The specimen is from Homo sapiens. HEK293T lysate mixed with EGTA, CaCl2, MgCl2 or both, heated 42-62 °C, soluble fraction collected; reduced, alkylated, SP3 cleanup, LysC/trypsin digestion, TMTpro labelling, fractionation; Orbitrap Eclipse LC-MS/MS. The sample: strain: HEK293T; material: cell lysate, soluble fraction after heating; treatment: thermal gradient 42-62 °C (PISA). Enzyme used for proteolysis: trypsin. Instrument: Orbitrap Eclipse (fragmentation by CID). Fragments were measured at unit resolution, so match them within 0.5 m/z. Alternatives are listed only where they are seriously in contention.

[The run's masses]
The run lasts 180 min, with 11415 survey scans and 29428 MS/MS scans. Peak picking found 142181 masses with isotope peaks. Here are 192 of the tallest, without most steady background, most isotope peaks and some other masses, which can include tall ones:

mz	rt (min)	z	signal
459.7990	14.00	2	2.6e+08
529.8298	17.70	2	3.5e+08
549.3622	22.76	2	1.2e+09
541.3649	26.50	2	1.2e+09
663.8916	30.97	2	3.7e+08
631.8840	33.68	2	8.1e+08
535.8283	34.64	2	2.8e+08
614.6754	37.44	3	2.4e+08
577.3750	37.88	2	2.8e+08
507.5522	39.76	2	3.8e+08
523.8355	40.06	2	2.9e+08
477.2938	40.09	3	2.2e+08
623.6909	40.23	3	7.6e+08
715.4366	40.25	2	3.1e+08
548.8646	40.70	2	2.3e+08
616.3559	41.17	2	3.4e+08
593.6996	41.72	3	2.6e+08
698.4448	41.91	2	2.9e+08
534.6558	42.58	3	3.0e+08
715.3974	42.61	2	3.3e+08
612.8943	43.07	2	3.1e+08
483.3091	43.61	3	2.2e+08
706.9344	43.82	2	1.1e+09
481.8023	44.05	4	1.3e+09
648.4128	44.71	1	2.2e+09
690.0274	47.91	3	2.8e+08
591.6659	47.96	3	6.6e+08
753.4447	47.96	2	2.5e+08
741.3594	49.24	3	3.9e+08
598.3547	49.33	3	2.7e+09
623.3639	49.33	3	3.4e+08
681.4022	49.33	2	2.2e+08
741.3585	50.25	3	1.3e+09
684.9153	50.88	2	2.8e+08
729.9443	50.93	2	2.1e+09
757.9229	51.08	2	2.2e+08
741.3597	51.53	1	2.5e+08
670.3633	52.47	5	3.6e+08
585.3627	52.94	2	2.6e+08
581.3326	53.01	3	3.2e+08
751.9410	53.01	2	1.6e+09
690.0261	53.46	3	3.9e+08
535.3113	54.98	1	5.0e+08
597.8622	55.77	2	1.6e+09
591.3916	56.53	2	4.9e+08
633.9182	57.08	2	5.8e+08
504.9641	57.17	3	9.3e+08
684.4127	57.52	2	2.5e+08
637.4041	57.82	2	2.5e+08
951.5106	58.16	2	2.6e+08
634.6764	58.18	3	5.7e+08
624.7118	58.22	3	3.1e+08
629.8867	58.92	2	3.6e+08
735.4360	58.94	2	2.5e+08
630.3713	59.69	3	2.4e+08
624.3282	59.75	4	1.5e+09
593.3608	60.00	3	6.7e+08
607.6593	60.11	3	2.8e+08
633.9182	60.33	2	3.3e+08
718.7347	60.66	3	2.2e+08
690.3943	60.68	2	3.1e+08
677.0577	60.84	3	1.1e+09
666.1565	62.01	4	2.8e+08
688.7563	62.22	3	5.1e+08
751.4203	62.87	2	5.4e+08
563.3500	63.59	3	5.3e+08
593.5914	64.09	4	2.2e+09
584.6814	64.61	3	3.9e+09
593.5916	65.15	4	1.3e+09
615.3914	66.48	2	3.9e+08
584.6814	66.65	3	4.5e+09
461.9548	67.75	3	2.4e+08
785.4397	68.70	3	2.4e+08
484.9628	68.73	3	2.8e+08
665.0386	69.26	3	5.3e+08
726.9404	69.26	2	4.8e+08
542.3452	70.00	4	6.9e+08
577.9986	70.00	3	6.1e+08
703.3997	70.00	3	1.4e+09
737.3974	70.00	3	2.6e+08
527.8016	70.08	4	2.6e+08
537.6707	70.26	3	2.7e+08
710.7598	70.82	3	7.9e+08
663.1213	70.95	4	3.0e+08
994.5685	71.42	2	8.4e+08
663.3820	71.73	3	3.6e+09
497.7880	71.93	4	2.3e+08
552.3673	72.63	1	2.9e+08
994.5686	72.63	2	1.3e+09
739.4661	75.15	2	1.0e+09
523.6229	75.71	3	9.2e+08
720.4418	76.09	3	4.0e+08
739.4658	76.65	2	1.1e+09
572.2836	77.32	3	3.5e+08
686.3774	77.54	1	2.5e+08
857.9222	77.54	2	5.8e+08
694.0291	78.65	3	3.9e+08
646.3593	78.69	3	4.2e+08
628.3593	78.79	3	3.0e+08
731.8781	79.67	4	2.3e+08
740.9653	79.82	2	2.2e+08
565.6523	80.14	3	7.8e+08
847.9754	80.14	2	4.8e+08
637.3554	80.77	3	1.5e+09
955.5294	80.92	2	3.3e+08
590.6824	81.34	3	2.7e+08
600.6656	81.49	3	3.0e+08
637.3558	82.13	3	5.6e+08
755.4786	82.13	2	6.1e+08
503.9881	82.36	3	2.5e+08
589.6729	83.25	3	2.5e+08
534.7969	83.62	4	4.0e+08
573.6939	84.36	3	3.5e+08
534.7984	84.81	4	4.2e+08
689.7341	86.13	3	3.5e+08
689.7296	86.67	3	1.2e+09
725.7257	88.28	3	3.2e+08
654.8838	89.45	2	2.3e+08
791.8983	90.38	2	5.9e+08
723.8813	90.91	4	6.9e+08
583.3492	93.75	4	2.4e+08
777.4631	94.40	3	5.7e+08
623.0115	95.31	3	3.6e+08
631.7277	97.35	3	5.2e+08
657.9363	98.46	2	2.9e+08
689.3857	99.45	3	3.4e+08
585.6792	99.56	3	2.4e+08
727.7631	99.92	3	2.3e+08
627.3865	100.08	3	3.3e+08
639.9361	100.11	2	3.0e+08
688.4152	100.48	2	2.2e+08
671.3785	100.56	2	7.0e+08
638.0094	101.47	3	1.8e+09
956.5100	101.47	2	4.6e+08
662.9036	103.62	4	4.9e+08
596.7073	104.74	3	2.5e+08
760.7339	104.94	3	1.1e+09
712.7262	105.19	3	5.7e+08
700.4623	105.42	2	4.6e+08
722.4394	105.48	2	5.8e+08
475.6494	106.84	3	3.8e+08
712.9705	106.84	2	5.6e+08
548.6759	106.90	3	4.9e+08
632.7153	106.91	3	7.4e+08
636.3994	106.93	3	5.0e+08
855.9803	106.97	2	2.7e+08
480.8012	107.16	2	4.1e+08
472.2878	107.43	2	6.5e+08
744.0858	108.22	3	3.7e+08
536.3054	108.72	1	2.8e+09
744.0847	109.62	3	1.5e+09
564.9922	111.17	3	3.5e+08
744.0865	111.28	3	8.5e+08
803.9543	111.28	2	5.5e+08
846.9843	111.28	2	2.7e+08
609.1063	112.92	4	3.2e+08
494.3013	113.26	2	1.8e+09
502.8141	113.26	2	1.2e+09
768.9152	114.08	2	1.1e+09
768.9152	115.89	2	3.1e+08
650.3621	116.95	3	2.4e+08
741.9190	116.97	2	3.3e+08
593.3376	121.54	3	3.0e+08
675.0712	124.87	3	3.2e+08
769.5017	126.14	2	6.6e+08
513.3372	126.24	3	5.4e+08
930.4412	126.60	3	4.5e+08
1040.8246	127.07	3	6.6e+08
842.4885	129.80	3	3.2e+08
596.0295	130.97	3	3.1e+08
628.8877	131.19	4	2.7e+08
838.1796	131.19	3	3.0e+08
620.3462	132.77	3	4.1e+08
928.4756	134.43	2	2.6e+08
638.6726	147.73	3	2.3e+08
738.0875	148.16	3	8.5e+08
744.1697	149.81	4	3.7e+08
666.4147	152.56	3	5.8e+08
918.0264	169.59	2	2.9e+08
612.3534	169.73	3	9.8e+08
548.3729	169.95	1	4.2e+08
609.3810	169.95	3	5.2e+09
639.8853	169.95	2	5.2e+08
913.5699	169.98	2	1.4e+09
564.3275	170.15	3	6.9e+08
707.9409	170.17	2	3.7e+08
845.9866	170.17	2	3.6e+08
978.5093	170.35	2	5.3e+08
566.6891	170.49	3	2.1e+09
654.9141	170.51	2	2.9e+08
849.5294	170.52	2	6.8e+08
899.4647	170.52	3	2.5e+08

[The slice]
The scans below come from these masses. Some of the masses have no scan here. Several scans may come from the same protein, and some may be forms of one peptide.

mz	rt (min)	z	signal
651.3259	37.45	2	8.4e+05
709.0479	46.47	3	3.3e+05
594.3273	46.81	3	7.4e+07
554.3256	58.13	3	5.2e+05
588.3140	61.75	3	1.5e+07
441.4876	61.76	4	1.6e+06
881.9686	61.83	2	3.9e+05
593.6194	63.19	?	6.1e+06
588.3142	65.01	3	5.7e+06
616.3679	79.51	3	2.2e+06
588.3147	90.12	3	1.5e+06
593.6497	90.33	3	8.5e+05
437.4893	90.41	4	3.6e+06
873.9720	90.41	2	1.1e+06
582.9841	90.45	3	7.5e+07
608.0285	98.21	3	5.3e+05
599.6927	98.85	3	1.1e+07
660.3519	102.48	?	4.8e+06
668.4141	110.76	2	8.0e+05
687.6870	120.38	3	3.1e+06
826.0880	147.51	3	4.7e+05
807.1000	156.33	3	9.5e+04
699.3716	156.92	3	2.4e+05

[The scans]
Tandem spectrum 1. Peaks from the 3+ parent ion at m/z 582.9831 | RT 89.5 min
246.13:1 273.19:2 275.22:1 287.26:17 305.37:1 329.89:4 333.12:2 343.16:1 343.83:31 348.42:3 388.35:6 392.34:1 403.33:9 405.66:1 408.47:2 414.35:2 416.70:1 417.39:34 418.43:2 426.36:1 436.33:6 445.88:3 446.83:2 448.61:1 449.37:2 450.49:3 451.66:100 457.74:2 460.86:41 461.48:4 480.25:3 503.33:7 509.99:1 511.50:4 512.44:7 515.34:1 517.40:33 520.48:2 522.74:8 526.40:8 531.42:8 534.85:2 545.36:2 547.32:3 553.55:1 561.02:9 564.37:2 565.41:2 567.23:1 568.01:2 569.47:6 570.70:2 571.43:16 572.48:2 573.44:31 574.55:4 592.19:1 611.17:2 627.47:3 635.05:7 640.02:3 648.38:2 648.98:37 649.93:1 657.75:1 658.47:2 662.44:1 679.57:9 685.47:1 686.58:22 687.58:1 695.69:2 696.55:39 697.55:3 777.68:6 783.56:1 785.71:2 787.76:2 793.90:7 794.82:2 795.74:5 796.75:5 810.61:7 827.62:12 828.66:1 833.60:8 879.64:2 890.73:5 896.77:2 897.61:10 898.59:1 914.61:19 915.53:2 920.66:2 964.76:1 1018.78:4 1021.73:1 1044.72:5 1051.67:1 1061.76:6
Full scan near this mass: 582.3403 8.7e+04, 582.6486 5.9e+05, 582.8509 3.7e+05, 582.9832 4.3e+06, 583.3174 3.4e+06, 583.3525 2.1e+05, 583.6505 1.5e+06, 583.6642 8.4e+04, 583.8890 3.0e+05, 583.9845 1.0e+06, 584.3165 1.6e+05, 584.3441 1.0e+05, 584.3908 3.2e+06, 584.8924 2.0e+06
Match: [+304.2071]-MHIFSMNMK[+304.2071] 0.99
Interpreted peaks:
696.55 y3
827.62 y4
414.35 y4^2
914.61 y5
1061.76 y6
531.42 y6^2
436.33 b1
573.44 b2
287.26 b2^2
686.58 b3
343.83 b3^2
833.60 b4
417.39 b4^2
920.66 b5
460.86 b5^2
526.40 b6^2
648.98 b8^2
679.57 y3-NH3
897.61 y5-NH3
517.40 b6-H2O^2
545.36 a2
522.74 y6-H2O^2 or y6-NH3^2
574.55 b2 iso1
687.58 b3 iso1
697.55 y3 iso1
828.66 y4 iso1
898.59 y5-NH3 iso1
915.53 y5 iso1

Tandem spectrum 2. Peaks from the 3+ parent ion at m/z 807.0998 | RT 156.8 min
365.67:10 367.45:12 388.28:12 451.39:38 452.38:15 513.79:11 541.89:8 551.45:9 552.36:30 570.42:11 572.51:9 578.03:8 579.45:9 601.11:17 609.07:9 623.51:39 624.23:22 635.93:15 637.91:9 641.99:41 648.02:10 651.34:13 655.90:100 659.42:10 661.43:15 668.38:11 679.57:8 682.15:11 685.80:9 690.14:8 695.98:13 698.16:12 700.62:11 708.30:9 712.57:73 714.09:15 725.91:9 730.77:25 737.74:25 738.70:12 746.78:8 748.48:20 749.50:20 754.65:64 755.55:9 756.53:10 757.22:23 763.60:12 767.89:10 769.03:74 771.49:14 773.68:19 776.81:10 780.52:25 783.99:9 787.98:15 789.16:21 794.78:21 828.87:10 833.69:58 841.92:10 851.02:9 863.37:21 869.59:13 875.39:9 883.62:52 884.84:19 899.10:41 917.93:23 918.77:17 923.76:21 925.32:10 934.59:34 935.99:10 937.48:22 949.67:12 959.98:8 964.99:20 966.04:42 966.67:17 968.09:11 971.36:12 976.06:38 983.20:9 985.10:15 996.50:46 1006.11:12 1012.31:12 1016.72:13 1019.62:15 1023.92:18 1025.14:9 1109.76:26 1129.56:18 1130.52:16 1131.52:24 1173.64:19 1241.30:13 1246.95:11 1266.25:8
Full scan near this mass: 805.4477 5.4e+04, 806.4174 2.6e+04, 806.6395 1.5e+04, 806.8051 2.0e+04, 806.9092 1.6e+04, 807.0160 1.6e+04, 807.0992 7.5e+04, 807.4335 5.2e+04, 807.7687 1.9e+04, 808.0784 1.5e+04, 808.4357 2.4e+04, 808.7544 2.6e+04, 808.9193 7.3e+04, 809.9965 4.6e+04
Match: [+304.2071]-GDFLFSSDHLIEMATK[+304.2071] 0.99
Interpreted peaks:
451.39 y1
552.36 y2
623.51 y3
754.65 y4
883.62 y5
996.50 y6
1109.76 y7
1246.95 y8
1173.64 b8
655.90 b9^2
712.57 b10^2
833.69 b12^2
934.59 b14^2
985.10 b15^2
976.06 b15-H2O^2
624.23 y8^2 or b3
452.38 y1 iso1
755.55 y4 iso1

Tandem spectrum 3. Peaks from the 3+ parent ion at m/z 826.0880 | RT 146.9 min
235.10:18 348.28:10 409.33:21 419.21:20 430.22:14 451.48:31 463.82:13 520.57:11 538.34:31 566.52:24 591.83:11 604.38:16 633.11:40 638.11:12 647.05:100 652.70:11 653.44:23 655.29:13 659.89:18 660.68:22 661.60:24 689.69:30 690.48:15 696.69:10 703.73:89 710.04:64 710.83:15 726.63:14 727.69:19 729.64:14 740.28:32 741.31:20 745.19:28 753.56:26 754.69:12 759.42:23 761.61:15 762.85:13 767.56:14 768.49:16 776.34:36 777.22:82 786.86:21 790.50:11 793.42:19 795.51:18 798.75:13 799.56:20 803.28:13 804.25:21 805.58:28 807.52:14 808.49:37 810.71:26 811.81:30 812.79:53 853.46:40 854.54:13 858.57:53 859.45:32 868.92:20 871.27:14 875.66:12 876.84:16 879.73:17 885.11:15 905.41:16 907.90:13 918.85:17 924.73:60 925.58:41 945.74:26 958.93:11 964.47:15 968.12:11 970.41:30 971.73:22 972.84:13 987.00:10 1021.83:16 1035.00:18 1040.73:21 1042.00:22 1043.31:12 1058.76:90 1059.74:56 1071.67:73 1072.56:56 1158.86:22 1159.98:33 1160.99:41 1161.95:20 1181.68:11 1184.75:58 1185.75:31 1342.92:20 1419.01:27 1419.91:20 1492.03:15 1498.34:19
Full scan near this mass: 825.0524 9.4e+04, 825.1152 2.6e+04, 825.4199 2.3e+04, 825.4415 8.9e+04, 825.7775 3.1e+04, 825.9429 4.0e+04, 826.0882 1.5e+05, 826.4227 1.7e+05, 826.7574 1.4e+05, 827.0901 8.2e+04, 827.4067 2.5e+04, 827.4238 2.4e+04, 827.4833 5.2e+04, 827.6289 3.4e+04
Match: [+304.2071]-NFYELSPHIFALSDEAYR 0.99
Interpreted peaks:
409.33 y3
538.34 y4
653.44 y5
740.28 y6
853.46 y7
924.73 y8
1071.67 y9
1184.75 y10
661.60 y11^2
1419.01 y12
710.04 y12^2
753.56 y13^2
419.21 b1
566.52 b2
729.64 b3
858.57 b4
971.73 b5
1058.76 b6
647.05 b8^2
703.73 b9^2
777.22 b10^2
812.79 b11^2
970.41 b14^2
1035.00 b15^2
1040.73 b6-H2O
741.31 y6 iso1
854.54 y7 iso1
859.45 b4 iso1
925.58 y8 iso1
972.84 b5 iso1
1059.74 b6 iso1
1072.56 y9 iso1
1185.75 y10 iso1
1419.91 y12 iso1

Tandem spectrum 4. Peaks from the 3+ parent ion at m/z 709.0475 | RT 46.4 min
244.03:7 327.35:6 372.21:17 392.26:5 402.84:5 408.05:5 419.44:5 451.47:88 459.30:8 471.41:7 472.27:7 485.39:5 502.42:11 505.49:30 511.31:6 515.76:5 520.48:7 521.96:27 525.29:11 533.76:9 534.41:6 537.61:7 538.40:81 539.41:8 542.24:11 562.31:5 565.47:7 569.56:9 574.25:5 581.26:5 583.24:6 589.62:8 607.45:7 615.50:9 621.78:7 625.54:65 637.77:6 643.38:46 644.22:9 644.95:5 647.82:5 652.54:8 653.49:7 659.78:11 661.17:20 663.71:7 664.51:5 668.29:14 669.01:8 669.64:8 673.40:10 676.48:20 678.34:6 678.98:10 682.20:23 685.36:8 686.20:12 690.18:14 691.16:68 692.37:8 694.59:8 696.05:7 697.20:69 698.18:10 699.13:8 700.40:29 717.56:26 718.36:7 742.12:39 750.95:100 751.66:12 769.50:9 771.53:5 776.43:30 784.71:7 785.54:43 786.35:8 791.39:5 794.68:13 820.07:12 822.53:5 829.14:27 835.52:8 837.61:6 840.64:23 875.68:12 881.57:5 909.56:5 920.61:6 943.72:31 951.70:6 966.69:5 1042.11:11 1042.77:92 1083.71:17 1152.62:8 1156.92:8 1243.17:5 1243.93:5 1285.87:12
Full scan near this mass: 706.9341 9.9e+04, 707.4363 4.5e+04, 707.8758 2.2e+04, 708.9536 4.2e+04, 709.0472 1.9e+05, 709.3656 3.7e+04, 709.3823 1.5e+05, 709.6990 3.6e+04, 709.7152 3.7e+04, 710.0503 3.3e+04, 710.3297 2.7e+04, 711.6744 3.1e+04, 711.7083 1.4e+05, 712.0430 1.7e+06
Match: [+304.2071]-SLPDPEVNEQSSSK[+304.2071] 0.99
Interpreted peaks:
451.47 y1
538.40 y2
625.54 y3
840.64 y5
485.39 y6^2
1083.71 y7
542.24 y7^2
505.49 b2
717.56 b4
943.72 b6
1042.77 b7
521.96 b7^2
1285.87 b9
643.38 b9^2
750.95 b11^2
794.68 b12^2
520.48 y2-H2O
694.59 y4-H2O
951.70 y6-H2O
742.12 b11-H2O^2
785.54 b12-H2O^2
829.14 b13-H2O^2
539.41 y2 iso1

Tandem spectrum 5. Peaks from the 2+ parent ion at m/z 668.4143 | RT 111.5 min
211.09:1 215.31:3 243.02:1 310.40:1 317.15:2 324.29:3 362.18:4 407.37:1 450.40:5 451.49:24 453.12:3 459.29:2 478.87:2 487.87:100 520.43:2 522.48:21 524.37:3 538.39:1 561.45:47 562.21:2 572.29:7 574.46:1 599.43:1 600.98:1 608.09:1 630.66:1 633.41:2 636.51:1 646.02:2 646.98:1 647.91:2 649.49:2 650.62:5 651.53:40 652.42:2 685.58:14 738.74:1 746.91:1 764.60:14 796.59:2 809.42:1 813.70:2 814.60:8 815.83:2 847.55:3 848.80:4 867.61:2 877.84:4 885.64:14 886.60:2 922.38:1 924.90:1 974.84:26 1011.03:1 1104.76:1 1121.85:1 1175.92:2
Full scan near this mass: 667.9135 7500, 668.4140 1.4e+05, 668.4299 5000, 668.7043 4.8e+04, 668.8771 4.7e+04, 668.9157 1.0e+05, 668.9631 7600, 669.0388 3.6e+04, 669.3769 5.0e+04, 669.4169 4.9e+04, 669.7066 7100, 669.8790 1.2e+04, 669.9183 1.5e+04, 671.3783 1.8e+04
Match: unidentified

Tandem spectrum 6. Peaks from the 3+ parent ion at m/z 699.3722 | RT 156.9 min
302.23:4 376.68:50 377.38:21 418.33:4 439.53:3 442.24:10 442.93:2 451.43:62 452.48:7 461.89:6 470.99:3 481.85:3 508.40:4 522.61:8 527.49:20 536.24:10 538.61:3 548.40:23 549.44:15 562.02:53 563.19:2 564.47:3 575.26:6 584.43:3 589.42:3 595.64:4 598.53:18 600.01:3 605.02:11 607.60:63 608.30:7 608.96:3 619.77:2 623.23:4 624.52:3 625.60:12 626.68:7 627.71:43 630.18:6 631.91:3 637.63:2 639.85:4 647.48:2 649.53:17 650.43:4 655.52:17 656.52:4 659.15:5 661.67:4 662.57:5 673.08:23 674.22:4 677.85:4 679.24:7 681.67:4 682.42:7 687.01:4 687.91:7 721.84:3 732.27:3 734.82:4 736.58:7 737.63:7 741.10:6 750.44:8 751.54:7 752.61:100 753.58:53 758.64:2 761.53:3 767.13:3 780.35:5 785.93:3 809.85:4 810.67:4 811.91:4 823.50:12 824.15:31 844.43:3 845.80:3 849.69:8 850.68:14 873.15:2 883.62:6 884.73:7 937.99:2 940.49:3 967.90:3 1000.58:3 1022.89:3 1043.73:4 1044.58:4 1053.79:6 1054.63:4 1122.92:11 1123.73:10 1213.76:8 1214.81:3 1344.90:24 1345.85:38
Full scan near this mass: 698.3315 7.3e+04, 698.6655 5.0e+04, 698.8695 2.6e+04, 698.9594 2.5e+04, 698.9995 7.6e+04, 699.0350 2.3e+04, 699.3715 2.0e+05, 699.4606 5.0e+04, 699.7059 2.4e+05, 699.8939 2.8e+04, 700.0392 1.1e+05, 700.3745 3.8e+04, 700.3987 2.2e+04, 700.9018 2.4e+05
Match: [+304.2071]-IGGFTC[+57.0215]LC[+57.0215]MPGFK[+304.2071] 0.99
Interpreted peaks:
451.43 y1
598.53 y2
655.52 y3
752.61 y4
883.62 y5
442.24 y5^2
1043.73 y6
522.61 y6^2
418.33 b1
1053.79 b7
527.49 b7^2
1213.76 b8
607.60 b8^2
1344.90 b9
673.08 b9^2
823.50 b12^2
452.48 y1 iso1
656.52 y3 iso1
753.58 y4 iso1
1054.63 b7 iso1
1214.81 b8 iso1

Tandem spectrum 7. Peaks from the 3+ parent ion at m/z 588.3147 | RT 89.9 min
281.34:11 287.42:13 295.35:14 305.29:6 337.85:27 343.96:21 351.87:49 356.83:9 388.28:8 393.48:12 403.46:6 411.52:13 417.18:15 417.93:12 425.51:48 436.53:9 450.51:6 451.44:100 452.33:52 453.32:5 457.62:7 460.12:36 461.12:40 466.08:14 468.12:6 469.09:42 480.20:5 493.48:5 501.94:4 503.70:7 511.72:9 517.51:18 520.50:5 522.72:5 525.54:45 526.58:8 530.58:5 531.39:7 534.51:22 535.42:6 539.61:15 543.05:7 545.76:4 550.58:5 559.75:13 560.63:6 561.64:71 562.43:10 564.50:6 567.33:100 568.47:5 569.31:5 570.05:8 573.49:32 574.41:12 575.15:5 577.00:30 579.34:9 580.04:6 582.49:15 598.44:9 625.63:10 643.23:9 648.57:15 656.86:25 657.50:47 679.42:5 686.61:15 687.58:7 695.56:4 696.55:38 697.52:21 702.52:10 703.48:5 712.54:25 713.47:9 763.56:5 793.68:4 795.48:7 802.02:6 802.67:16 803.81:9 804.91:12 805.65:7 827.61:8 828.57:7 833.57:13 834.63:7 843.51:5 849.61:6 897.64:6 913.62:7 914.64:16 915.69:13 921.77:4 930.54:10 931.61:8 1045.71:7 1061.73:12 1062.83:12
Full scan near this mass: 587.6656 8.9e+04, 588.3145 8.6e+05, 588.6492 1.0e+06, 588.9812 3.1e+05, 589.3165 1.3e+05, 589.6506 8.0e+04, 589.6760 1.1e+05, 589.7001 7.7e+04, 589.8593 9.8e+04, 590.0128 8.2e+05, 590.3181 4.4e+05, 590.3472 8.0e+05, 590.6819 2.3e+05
Against scan 1, the neutral mass is about 15.99 Da heavier. Recurring here: scan 1's y3, y4, y5, y6 and y6^2. Shifted by that mass, divided by the ion's charge: scan 1's b2^2 to 295.35, b3 to 702.52, b3^2 to 351.87, b4 to 849.61, b4^2 to 425.51.
Match: [+304.2071]-M[+15.9949]HIFSMNMK[+304.2071] 0.55 or [+304.2071]-MHIFSM[+15.9949]NMK[+304.2071] 0.35 or [+304.2071]-MHIFSMNM[+15.9949]K[+304.2071] 0.05
Interpreted peaks (best match):
451.44 y1
582.49 y2
696.55 y3
827.61 y4
914.64 y5
1061.73 y6
531.39 y6^2
295.35 b2^2
702.52 b3
351.87 b3^2
849.61 b4
425.51 b4^2
469.09 b5^2
534.51 b6^2
564.50 y2-H2O
525.54 b6-H2O^2
697.52 y3 iso1
703.48 b3 iso1

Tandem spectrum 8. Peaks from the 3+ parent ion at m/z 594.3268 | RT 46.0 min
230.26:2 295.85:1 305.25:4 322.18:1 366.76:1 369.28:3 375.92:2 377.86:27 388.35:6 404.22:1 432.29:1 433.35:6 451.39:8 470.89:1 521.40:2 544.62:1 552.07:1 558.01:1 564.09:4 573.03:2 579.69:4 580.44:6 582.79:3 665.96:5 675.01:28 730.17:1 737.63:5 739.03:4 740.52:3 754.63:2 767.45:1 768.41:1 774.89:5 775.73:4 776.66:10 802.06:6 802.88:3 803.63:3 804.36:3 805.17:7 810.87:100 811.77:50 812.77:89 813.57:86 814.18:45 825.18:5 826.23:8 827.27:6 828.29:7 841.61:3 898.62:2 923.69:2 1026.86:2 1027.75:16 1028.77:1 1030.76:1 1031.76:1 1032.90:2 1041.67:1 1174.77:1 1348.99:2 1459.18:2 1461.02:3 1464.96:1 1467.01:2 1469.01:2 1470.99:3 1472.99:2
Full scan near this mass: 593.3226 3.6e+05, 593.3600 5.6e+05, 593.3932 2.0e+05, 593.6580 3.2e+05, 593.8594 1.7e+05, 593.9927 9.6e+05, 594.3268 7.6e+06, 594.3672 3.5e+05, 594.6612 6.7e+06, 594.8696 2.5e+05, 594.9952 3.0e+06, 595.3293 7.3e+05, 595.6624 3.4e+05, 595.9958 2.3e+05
Match: [+304.2071]-QFC[+57.0215]TGEFRK[+304.2071] 0.90
Interpreted peaks:
451.39 y1
377.86 y3^2
675.01 y8^2
580.44 b2
740.52 b3
841.61 b4
1027.75 b6
737.63 y3-NH3
1028.77 b6 iso1

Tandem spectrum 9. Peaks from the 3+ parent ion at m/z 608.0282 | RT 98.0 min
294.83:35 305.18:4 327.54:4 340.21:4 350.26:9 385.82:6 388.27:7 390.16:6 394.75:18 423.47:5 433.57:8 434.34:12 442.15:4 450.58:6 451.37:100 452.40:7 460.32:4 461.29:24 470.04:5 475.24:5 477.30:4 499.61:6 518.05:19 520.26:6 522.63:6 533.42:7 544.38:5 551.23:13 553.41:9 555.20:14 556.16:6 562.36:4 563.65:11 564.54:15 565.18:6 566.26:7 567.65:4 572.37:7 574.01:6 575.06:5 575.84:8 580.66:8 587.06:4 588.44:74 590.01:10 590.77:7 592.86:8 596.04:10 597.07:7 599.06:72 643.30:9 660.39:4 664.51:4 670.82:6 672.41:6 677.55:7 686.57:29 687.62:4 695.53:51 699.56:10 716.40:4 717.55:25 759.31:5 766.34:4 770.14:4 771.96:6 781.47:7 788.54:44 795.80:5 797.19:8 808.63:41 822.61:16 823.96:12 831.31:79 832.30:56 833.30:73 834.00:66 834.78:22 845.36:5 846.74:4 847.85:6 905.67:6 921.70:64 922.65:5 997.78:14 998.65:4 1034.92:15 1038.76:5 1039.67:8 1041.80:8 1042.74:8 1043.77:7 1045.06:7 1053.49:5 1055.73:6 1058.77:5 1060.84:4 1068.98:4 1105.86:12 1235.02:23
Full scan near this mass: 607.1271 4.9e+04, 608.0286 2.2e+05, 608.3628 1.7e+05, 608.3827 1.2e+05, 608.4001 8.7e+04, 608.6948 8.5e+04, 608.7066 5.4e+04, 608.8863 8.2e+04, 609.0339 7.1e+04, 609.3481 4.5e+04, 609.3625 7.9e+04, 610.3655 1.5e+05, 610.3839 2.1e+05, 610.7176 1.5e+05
Match: [+304.2071]-QFDLLLAEHK[+304.2071] 0.99
Interpreted peaks:
588.44 y2
294.83 y2^2
717.55 y3
788.54 y4
564.54 y7^2
808.63 b4
921.70 b5
461.29 b5^2
1034.92 b6
518.05 b6^2
1105.86 b7
553.41 b7^2
1235.02 b8
434.34 y1-NH3
699.56 y3-H2O
997.78 y6-NH3
451.37 y1 or y5^2
686.57 b9^2 or y9-H2O^2
695.53 b3 or y9^2
922.65 b5 iso1
998.65 y6-NH3 iso1

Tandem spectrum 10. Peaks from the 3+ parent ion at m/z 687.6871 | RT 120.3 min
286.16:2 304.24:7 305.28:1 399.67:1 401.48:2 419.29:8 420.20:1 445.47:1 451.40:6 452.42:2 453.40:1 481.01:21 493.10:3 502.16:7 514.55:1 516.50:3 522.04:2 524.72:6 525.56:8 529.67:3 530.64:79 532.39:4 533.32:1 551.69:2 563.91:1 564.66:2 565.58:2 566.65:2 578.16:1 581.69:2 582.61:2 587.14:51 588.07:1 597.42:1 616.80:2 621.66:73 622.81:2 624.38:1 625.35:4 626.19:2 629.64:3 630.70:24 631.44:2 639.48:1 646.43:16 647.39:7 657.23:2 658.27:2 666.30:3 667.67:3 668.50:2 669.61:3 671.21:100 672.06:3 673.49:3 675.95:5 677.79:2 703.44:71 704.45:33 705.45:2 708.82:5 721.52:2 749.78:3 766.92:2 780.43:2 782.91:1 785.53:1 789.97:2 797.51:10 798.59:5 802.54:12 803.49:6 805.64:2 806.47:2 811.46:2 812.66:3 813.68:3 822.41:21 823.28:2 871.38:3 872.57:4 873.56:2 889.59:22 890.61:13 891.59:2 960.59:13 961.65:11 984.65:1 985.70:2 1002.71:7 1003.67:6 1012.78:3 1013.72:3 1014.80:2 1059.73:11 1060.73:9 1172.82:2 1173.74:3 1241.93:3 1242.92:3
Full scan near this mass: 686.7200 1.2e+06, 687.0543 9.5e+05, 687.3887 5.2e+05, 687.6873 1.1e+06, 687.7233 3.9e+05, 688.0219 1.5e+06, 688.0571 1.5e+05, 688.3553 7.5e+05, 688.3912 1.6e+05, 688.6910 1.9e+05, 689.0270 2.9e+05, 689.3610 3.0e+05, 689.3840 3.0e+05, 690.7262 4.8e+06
Match: [+304.2071]-AYEEYVLSVGNLDER 0.99
Interpreted peaks:
304.24 y2
419.29 y3
532.39 y4
646.43 y5
703.44 y6
802.54 y7
889.59 y8
1002.71 y9
797.51 b4
960.59 b5
481.01 b5^2
1059.73 b6
530.64 b6^2
587.14 b7^2
630.70 b8^2
822.41 b12^2
872.57 y8-NH3
621.66 b8-H2O^2
671.21 b9-H2O^2
420.20 y3 iso1
533.32 y4 iso1
647.39 y5 iso1
704.45 y6 iso1
798.59 b4 iso1
803.49 y7 iso1
873.56 y8-NH3 iso1
890.61 y8 iso1
1003.67 y9 iso1
1060.73 b6 iso1

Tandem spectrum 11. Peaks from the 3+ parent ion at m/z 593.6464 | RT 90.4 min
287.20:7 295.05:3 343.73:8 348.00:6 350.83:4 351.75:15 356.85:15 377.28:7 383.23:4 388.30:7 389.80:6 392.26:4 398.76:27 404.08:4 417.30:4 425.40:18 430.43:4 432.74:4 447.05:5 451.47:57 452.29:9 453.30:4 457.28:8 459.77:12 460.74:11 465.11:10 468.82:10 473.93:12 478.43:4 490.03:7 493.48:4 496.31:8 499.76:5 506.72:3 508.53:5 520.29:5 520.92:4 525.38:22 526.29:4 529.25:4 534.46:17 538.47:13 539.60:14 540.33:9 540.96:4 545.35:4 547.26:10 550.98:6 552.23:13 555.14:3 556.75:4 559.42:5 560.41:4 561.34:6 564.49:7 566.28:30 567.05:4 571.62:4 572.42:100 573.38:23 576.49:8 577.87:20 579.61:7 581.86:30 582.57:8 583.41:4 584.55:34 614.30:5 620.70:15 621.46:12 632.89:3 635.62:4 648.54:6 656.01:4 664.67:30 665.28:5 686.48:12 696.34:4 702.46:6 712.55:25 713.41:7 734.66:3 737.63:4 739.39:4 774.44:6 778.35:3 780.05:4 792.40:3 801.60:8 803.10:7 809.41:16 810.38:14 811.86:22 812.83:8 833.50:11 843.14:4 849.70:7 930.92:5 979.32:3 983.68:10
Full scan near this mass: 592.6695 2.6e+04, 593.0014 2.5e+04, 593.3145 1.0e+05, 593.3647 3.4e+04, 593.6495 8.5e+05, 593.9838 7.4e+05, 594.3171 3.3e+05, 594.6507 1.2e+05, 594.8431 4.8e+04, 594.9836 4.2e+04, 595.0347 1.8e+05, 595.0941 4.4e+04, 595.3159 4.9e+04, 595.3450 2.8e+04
Relative to scan 1, this peptide measures about 31.99 Da heavier. The peaks in common include that scan's b3 and b4. Moved by the same mass, divided by the ion's charge: that scan's y6^2 to 547.26.
Match: [+304.2071]-MHIFSM[+15.9949]NM[+15.9949]K[+304.2071] 0.90
Interpreted peaks:
451.47 y1
712.55 y3
356.85 y3^2
473.93 y5^2
547.26 y6^2
686.48 b3
833.50 b4
534.46 b6^2
525.38 b6-H2O^2
452.29 y1 iso1
713.41 y3 iso1

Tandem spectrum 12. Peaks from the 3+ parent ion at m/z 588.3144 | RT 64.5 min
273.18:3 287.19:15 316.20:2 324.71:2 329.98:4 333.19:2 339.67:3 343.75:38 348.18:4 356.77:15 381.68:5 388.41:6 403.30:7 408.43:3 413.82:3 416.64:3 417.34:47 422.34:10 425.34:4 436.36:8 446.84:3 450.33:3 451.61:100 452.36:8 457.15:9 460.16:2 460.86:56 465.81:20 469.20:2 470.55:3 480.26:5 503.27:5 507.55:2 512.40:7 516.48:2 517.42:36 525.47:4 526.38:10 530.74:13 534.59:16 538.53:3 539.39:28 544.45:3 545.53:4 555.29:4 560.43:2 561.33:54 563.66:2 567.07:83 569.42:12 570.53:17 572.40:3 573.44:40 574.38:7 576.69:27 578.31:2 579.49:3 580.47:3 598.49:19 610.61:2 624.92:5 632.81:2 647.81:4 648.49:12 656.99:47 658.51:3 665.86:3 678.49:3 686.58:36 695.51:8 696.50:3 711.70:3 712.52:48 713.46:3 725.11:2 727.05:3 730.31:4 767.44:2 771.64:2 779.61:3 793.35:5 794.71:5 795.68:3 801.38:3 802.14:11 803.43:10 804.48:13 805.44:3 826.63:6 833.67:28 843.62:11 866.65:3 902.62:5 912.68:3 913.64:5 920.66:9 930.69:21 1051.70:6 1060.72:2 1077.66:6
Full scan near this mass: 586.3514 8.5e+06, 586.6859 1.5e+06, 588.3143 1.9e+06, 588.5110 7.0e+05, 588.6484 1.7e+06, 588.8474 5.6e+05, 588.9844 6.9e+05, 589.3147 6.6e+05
Compared with scan 11, this peptide measures about 16.00 Da lighter. The peaks in common include that scan's b3, b4, y1, y3 and y3^2. Shifted by that mass, divided by the ion's charge: that scan's b6^2 to 526.38, y5^2 to 465.81, y6^2 to 539.39.
Match: [+304.2071]-MHIFSMNM[+15.9949]K[+304.2071] 0.99
Interpreted peaks:
451.61 y1
598.49 y2
712.52 y3
356.77 y3^2
843.62 y4
422.34 y4^2
930.69 y5
465.81 y5^2
1077.66 y6
539.39 y6^2
436.36 b1
573.44 b2
287.19 b2^2
686.58 b3
343.75 b3^2
833.67 b4
417.34 b4^2
920.66 b5
460.86 b5^2
1051.70 b6
526.38 b6^2
656.99 b8^2
580.47 y2-H2O
517.42 b6-H2O^2
658.51 a3
574.38 b2 iso1
713.46 y3 iso1

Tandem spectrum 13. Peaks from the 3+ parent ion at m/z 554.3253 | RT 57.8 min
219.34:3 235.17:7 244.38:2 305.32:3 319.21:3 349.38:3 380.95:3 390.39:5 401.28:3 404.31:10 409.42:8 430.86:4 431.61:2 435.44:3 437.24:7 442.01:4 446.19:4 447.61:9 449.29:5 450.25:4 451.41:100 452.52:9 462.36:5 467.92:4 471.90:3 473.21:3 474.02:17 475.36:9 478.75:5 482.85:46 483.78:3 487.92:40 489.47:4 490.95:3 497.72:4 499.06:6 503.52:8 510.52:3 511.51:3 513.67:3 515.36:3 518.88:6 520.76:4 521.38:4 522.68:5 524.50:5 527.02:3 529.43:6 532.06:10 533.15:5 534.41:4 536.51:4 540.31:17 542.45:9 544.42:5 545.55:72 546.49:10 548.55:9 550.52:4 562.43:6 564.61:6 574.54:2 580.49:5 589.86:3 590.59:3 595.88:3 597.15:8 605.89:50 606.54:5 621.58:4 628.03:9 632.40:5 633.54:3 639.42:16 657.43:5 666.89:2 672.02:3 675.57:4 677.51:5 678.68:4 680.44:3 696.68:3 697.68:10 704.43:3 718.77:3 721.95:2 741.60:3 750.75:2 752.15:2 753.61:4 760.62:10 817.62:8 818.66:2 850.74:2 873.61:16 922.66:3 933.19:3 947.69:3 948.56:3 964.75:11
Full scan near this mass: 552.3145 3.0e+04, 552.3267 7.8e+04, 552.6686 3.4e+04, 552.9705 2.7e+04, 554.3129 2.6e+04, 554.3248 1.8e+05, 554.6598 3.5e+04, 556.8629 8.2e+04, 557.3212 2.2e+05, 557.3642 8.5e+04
Match: [+304.2071]-VVEQGM[+15.9949]FVK[+304.2071] 0.99
Interpreted peaks:
550.52 y2
697.68 y3
404.31 b1
503.52 b2
760.62 b4
817.62 b5
964.75 b6
482.85 b6^2
605.89 b8^2
474.02 b6-H2O^2
597.15 b8-H2O^2
475.36 a2
451.41 y1 or y5^2
548.55 parent-H2O^3
818.66 b5 iso1

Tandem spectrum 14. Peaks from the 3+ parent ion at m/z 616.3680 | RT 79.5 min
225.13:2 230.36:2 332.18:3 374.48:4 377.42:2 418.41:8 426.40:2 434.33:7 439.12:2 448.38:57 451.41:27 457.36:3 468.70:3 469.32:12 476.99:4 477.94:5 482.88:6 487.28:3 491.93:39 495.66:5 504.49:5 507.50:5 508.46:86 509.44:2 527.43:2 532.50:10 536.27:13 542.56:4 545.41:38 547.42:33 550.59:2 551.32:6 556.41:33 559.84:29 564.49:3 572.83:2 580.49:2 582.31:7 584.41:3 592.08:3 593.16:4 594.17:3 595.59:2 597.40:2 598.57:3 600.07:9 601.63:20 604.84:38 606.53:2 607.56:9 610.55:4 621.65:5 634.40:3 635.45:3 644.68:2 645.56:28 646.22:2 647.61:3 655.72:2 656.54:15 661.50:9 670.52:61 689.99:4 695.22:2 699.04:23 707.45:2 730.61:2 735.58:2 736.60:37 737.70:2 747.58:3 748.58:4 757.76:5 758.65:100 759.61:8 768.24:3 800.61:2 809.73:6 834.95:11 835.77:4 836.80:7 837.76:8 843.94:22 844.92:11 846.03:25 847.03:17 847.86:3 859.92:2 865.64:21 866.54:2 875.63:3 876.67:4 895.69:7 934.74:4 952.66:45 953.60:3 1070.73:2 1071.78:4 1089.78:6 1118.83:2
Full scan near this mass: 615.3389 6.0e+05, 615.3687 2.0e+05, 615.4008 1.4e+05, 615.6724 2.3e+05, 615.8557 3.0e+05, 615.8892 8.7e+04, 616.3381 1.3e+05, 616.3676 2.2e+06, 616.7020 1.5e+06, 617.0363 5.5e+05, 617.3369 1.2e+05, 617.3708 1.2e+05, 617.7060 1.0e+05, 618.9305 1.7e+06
Match: [+304.2071]-INILHSEDLGK[+304.2071] 0.99
Interpreted peaks:
451.41 y1
508.46 y2
621.65 y3
736.60 y4
865.64 y5
952.66 y6
1089.78 y7
545.41 y7^2
418.41 b1
532.50 b2
645.56 b3
758.65 b4
895.69 b5
448.38 b5^2
491.93 b6^2
556.41 b7^2
670.52 b9^2
699.04 b10^2
547.42 b7-H2O^2
661.50 b9-H2O^2
504.49 a2
509.44 y2 iso1
737.70 y4 iso1
759.61 b4 iso1
866.54 y5 iso1
953.60 y6 iso1

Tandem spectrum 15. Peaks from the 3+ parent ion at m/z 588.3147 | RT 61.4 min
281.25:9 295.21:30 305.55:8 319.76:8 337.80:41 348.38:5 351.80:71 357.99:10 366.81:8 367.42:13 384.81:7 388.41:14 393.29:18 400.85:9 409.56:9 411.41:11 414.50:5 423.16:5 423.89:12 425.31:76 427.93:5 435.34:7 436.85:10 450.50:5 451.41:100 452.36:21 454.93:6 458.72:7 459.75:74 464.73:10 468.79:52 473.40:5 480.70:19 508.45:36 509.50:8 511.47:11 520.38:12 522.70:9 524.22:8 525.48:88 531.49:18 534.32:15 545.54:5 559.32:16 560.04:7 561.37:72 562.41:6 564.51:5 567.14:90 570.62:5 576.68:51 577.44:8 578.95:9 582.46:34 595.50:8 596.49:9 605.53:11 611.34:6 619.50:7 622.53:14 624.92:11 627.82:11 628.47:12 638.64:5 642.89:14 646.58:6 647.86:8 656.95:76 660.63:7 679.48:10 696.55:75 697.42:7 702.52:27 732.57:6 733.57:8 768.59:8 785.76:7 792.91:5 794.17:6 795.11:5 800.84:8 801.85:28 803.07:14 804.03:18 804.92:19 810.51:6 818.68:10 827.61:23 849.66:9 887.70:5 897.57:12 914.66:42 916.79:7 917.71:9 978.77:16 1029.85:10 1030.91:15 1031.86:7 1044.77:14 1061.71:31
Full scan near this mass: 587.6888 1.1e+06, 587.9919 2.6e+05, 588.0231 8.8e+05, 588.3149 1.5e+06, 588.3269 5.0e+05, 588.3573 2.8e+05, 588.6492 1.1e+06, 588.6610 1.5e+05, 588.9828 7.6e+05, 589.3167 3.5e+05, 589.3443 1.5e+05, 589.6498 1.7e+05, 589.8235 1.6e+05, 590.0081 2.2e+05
Relative to scan 11, this peptide measures about 16.00 Da lighter. Recurring here: that scan's b6^2 and y1. Moved by the same mass: scan 11's y3 to 696.55.
Match: [+304.2071]-M[+15.9949]HIFSMNMK[+304.2071] 0.99
Interpreted peaks:
451.41 y1
582.46 y2
696.55 y3
827.61 y4
414.50 y4^2
914.66 y5
1061.71 y6
531.49 y6^2
702.52 b3
351.80 b3^2
849.66 b4
425.31 b4^2
468.79 b5^2
534.32 b6^2
564.51 y2-H2O
679.48 y3-NH3
810.51 y4-NH3
897.57 y5-NH3
525.48 b6-H2O^2
561.37 a2
697.42 y3 iso1

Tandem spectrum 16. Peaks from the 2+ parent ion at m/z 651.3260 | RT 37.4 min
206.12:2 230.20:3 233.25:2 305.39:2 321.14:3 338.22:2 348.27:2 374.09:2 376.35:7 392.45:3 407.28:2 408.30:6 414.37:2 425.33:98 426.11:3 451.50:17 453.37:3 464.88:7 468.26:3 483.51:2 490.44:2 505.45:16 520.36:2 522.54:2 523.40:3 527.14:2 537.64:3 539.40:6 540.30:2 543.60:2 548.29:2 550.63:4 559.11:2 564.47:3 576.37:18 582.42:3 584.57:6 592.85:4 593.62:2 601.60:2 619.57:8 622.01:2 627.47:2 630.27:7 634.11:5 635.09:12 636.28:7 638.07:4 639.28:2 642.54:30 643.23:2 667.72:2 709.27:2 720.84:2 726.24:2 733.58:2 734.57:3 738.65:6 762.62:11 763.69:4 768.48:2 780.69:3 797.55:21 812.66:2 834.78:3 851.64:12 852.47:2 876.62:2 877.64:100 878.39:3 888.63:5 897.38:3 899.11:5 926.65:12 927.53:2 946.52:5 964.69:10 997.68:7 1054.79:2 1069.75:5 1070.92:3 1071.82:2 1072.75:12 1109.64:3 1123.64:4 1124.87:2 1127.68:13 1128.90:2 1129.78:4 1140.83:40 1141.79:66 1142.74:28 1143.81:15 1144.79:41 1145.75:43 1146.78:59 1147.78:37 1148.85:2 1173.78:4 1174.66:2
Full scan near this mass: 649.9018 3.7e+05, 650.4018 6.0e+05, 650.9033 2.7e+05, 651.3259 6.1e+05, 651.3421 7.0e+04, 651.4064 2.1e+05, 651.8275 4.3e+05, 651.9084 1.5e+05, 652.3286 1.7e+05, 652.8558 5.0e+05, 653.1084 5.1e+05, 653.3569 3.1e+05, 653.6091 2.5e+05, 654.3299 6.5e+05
Match: [+304.2071]-AEAWDSYR 0.99
Interpreted peaks:
425.33 y3
797.55 y6
926.65 y7
376.35 b1
505.45 b2
576.37 b3
762.62 b4
877.64 b5
964.69 b6
1127.68 b7
523.40 y4-NH3
1109.64 b7-H2O
734.57 a4
642.54 parent-H2O^2
763.69 b4 iso1
927.53 y7 iso1

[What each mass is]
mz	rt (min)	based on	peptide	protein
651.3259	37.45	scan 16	[+304.2071]-AEAWDSYR	RBL2
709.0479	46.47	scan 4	[+304.2071]-SLPDPEVNEQSSSK[+304.2071]	POP1
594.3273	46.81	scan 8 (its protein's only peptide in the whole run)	[+304.2071]-QFC[+57.0215]TGEFRK[+304.2071]	PPIH (rests on one peptide)
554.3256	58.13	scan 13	[+304.2071]-VVEQGM[+15.9949]FVK[+304.2071]	USP15
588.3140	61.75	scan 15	[+304.2071]-M[+15.9949]HIFSMNMK[+304.2071]	UBA2
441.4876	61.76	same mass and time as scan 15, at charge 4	[+304.2071]-M[+15.9949]HIFSMNMK[+304.2071]	UBA2
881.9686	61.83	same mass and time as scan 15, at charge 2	[+304.2071]-M[+15.9949]HIFSMNMK[+304.2071]	UBA2
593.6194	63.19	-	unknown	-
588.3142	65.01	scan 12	[+304.2071]-MHIFSMNM[+15.9949]K[+304.2071]	UBA2
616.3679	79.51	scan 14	[+304.2071]-INILHSEDLGK[+304.2071]	UBA2
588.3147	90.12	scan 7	[+304.2071]-M[+15.9949]HIFSMNMK[+304.2071] (site uncertain)	UBA2
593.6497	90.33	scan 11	[+304.2071]-MHIFSM[+15.9949]NM[+15.9949]K[+304.2071]	UBA2
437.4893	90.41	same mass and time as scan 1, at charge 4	[+304.2071]-MHIFSMNMK[+304.2071]	UBA2
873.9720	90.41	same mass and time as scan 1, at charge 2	[+304.2071]-MHIFSMNMK[+304.2071]	UBA2
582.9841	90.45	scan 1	[+304.2071]-MHIFSMNMK[+304.2071]	UBA2
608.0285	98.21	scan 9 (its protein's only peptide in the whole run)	[+304.2071]-QFDLLLAEHK[+304.2071]	ATXN7L1 (rests on one peptide)
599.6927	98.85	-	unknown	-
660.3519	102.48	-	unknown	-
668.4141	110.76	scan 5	unknown	-
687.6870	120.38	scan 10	[+304.2071]-AYEEYVLSVGNLDER	RBL2
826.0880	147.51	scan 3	[+304.2071]-NFYELSPHIFALSDEAYR	MYO1B
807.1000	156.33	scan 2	[+304.2071]-GDFLFSSDHLIEMATK[+304.2071]	MYO1B
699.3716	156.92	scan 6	[+304.2071]-IGGFTC[+57.0215]LC[+57.0215]MPGFK[+304.2071]	NOTCH2

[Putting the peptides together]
- Scans 1, 7, 11, 12, 14 and 15: 2 peptides of SUMO-activating enzyme subunit 2 (UBA2, Q9UBT2). These scans cover residues 363-371 and 530-540 of its 640 residues.
- Scans 2 and 3: 2 peptides of Unconventional myosin-Ib (MYO1B, O43795). These scans cover residues 76-93 and 1061-1076 of its 1136 residues.
- Scans 10 and 16: 2 peptides of Retinoblastoma-like protein 2 (RBL2, Q08999). These scans cover residues 64-71 and 337-351 of its 1139 residues.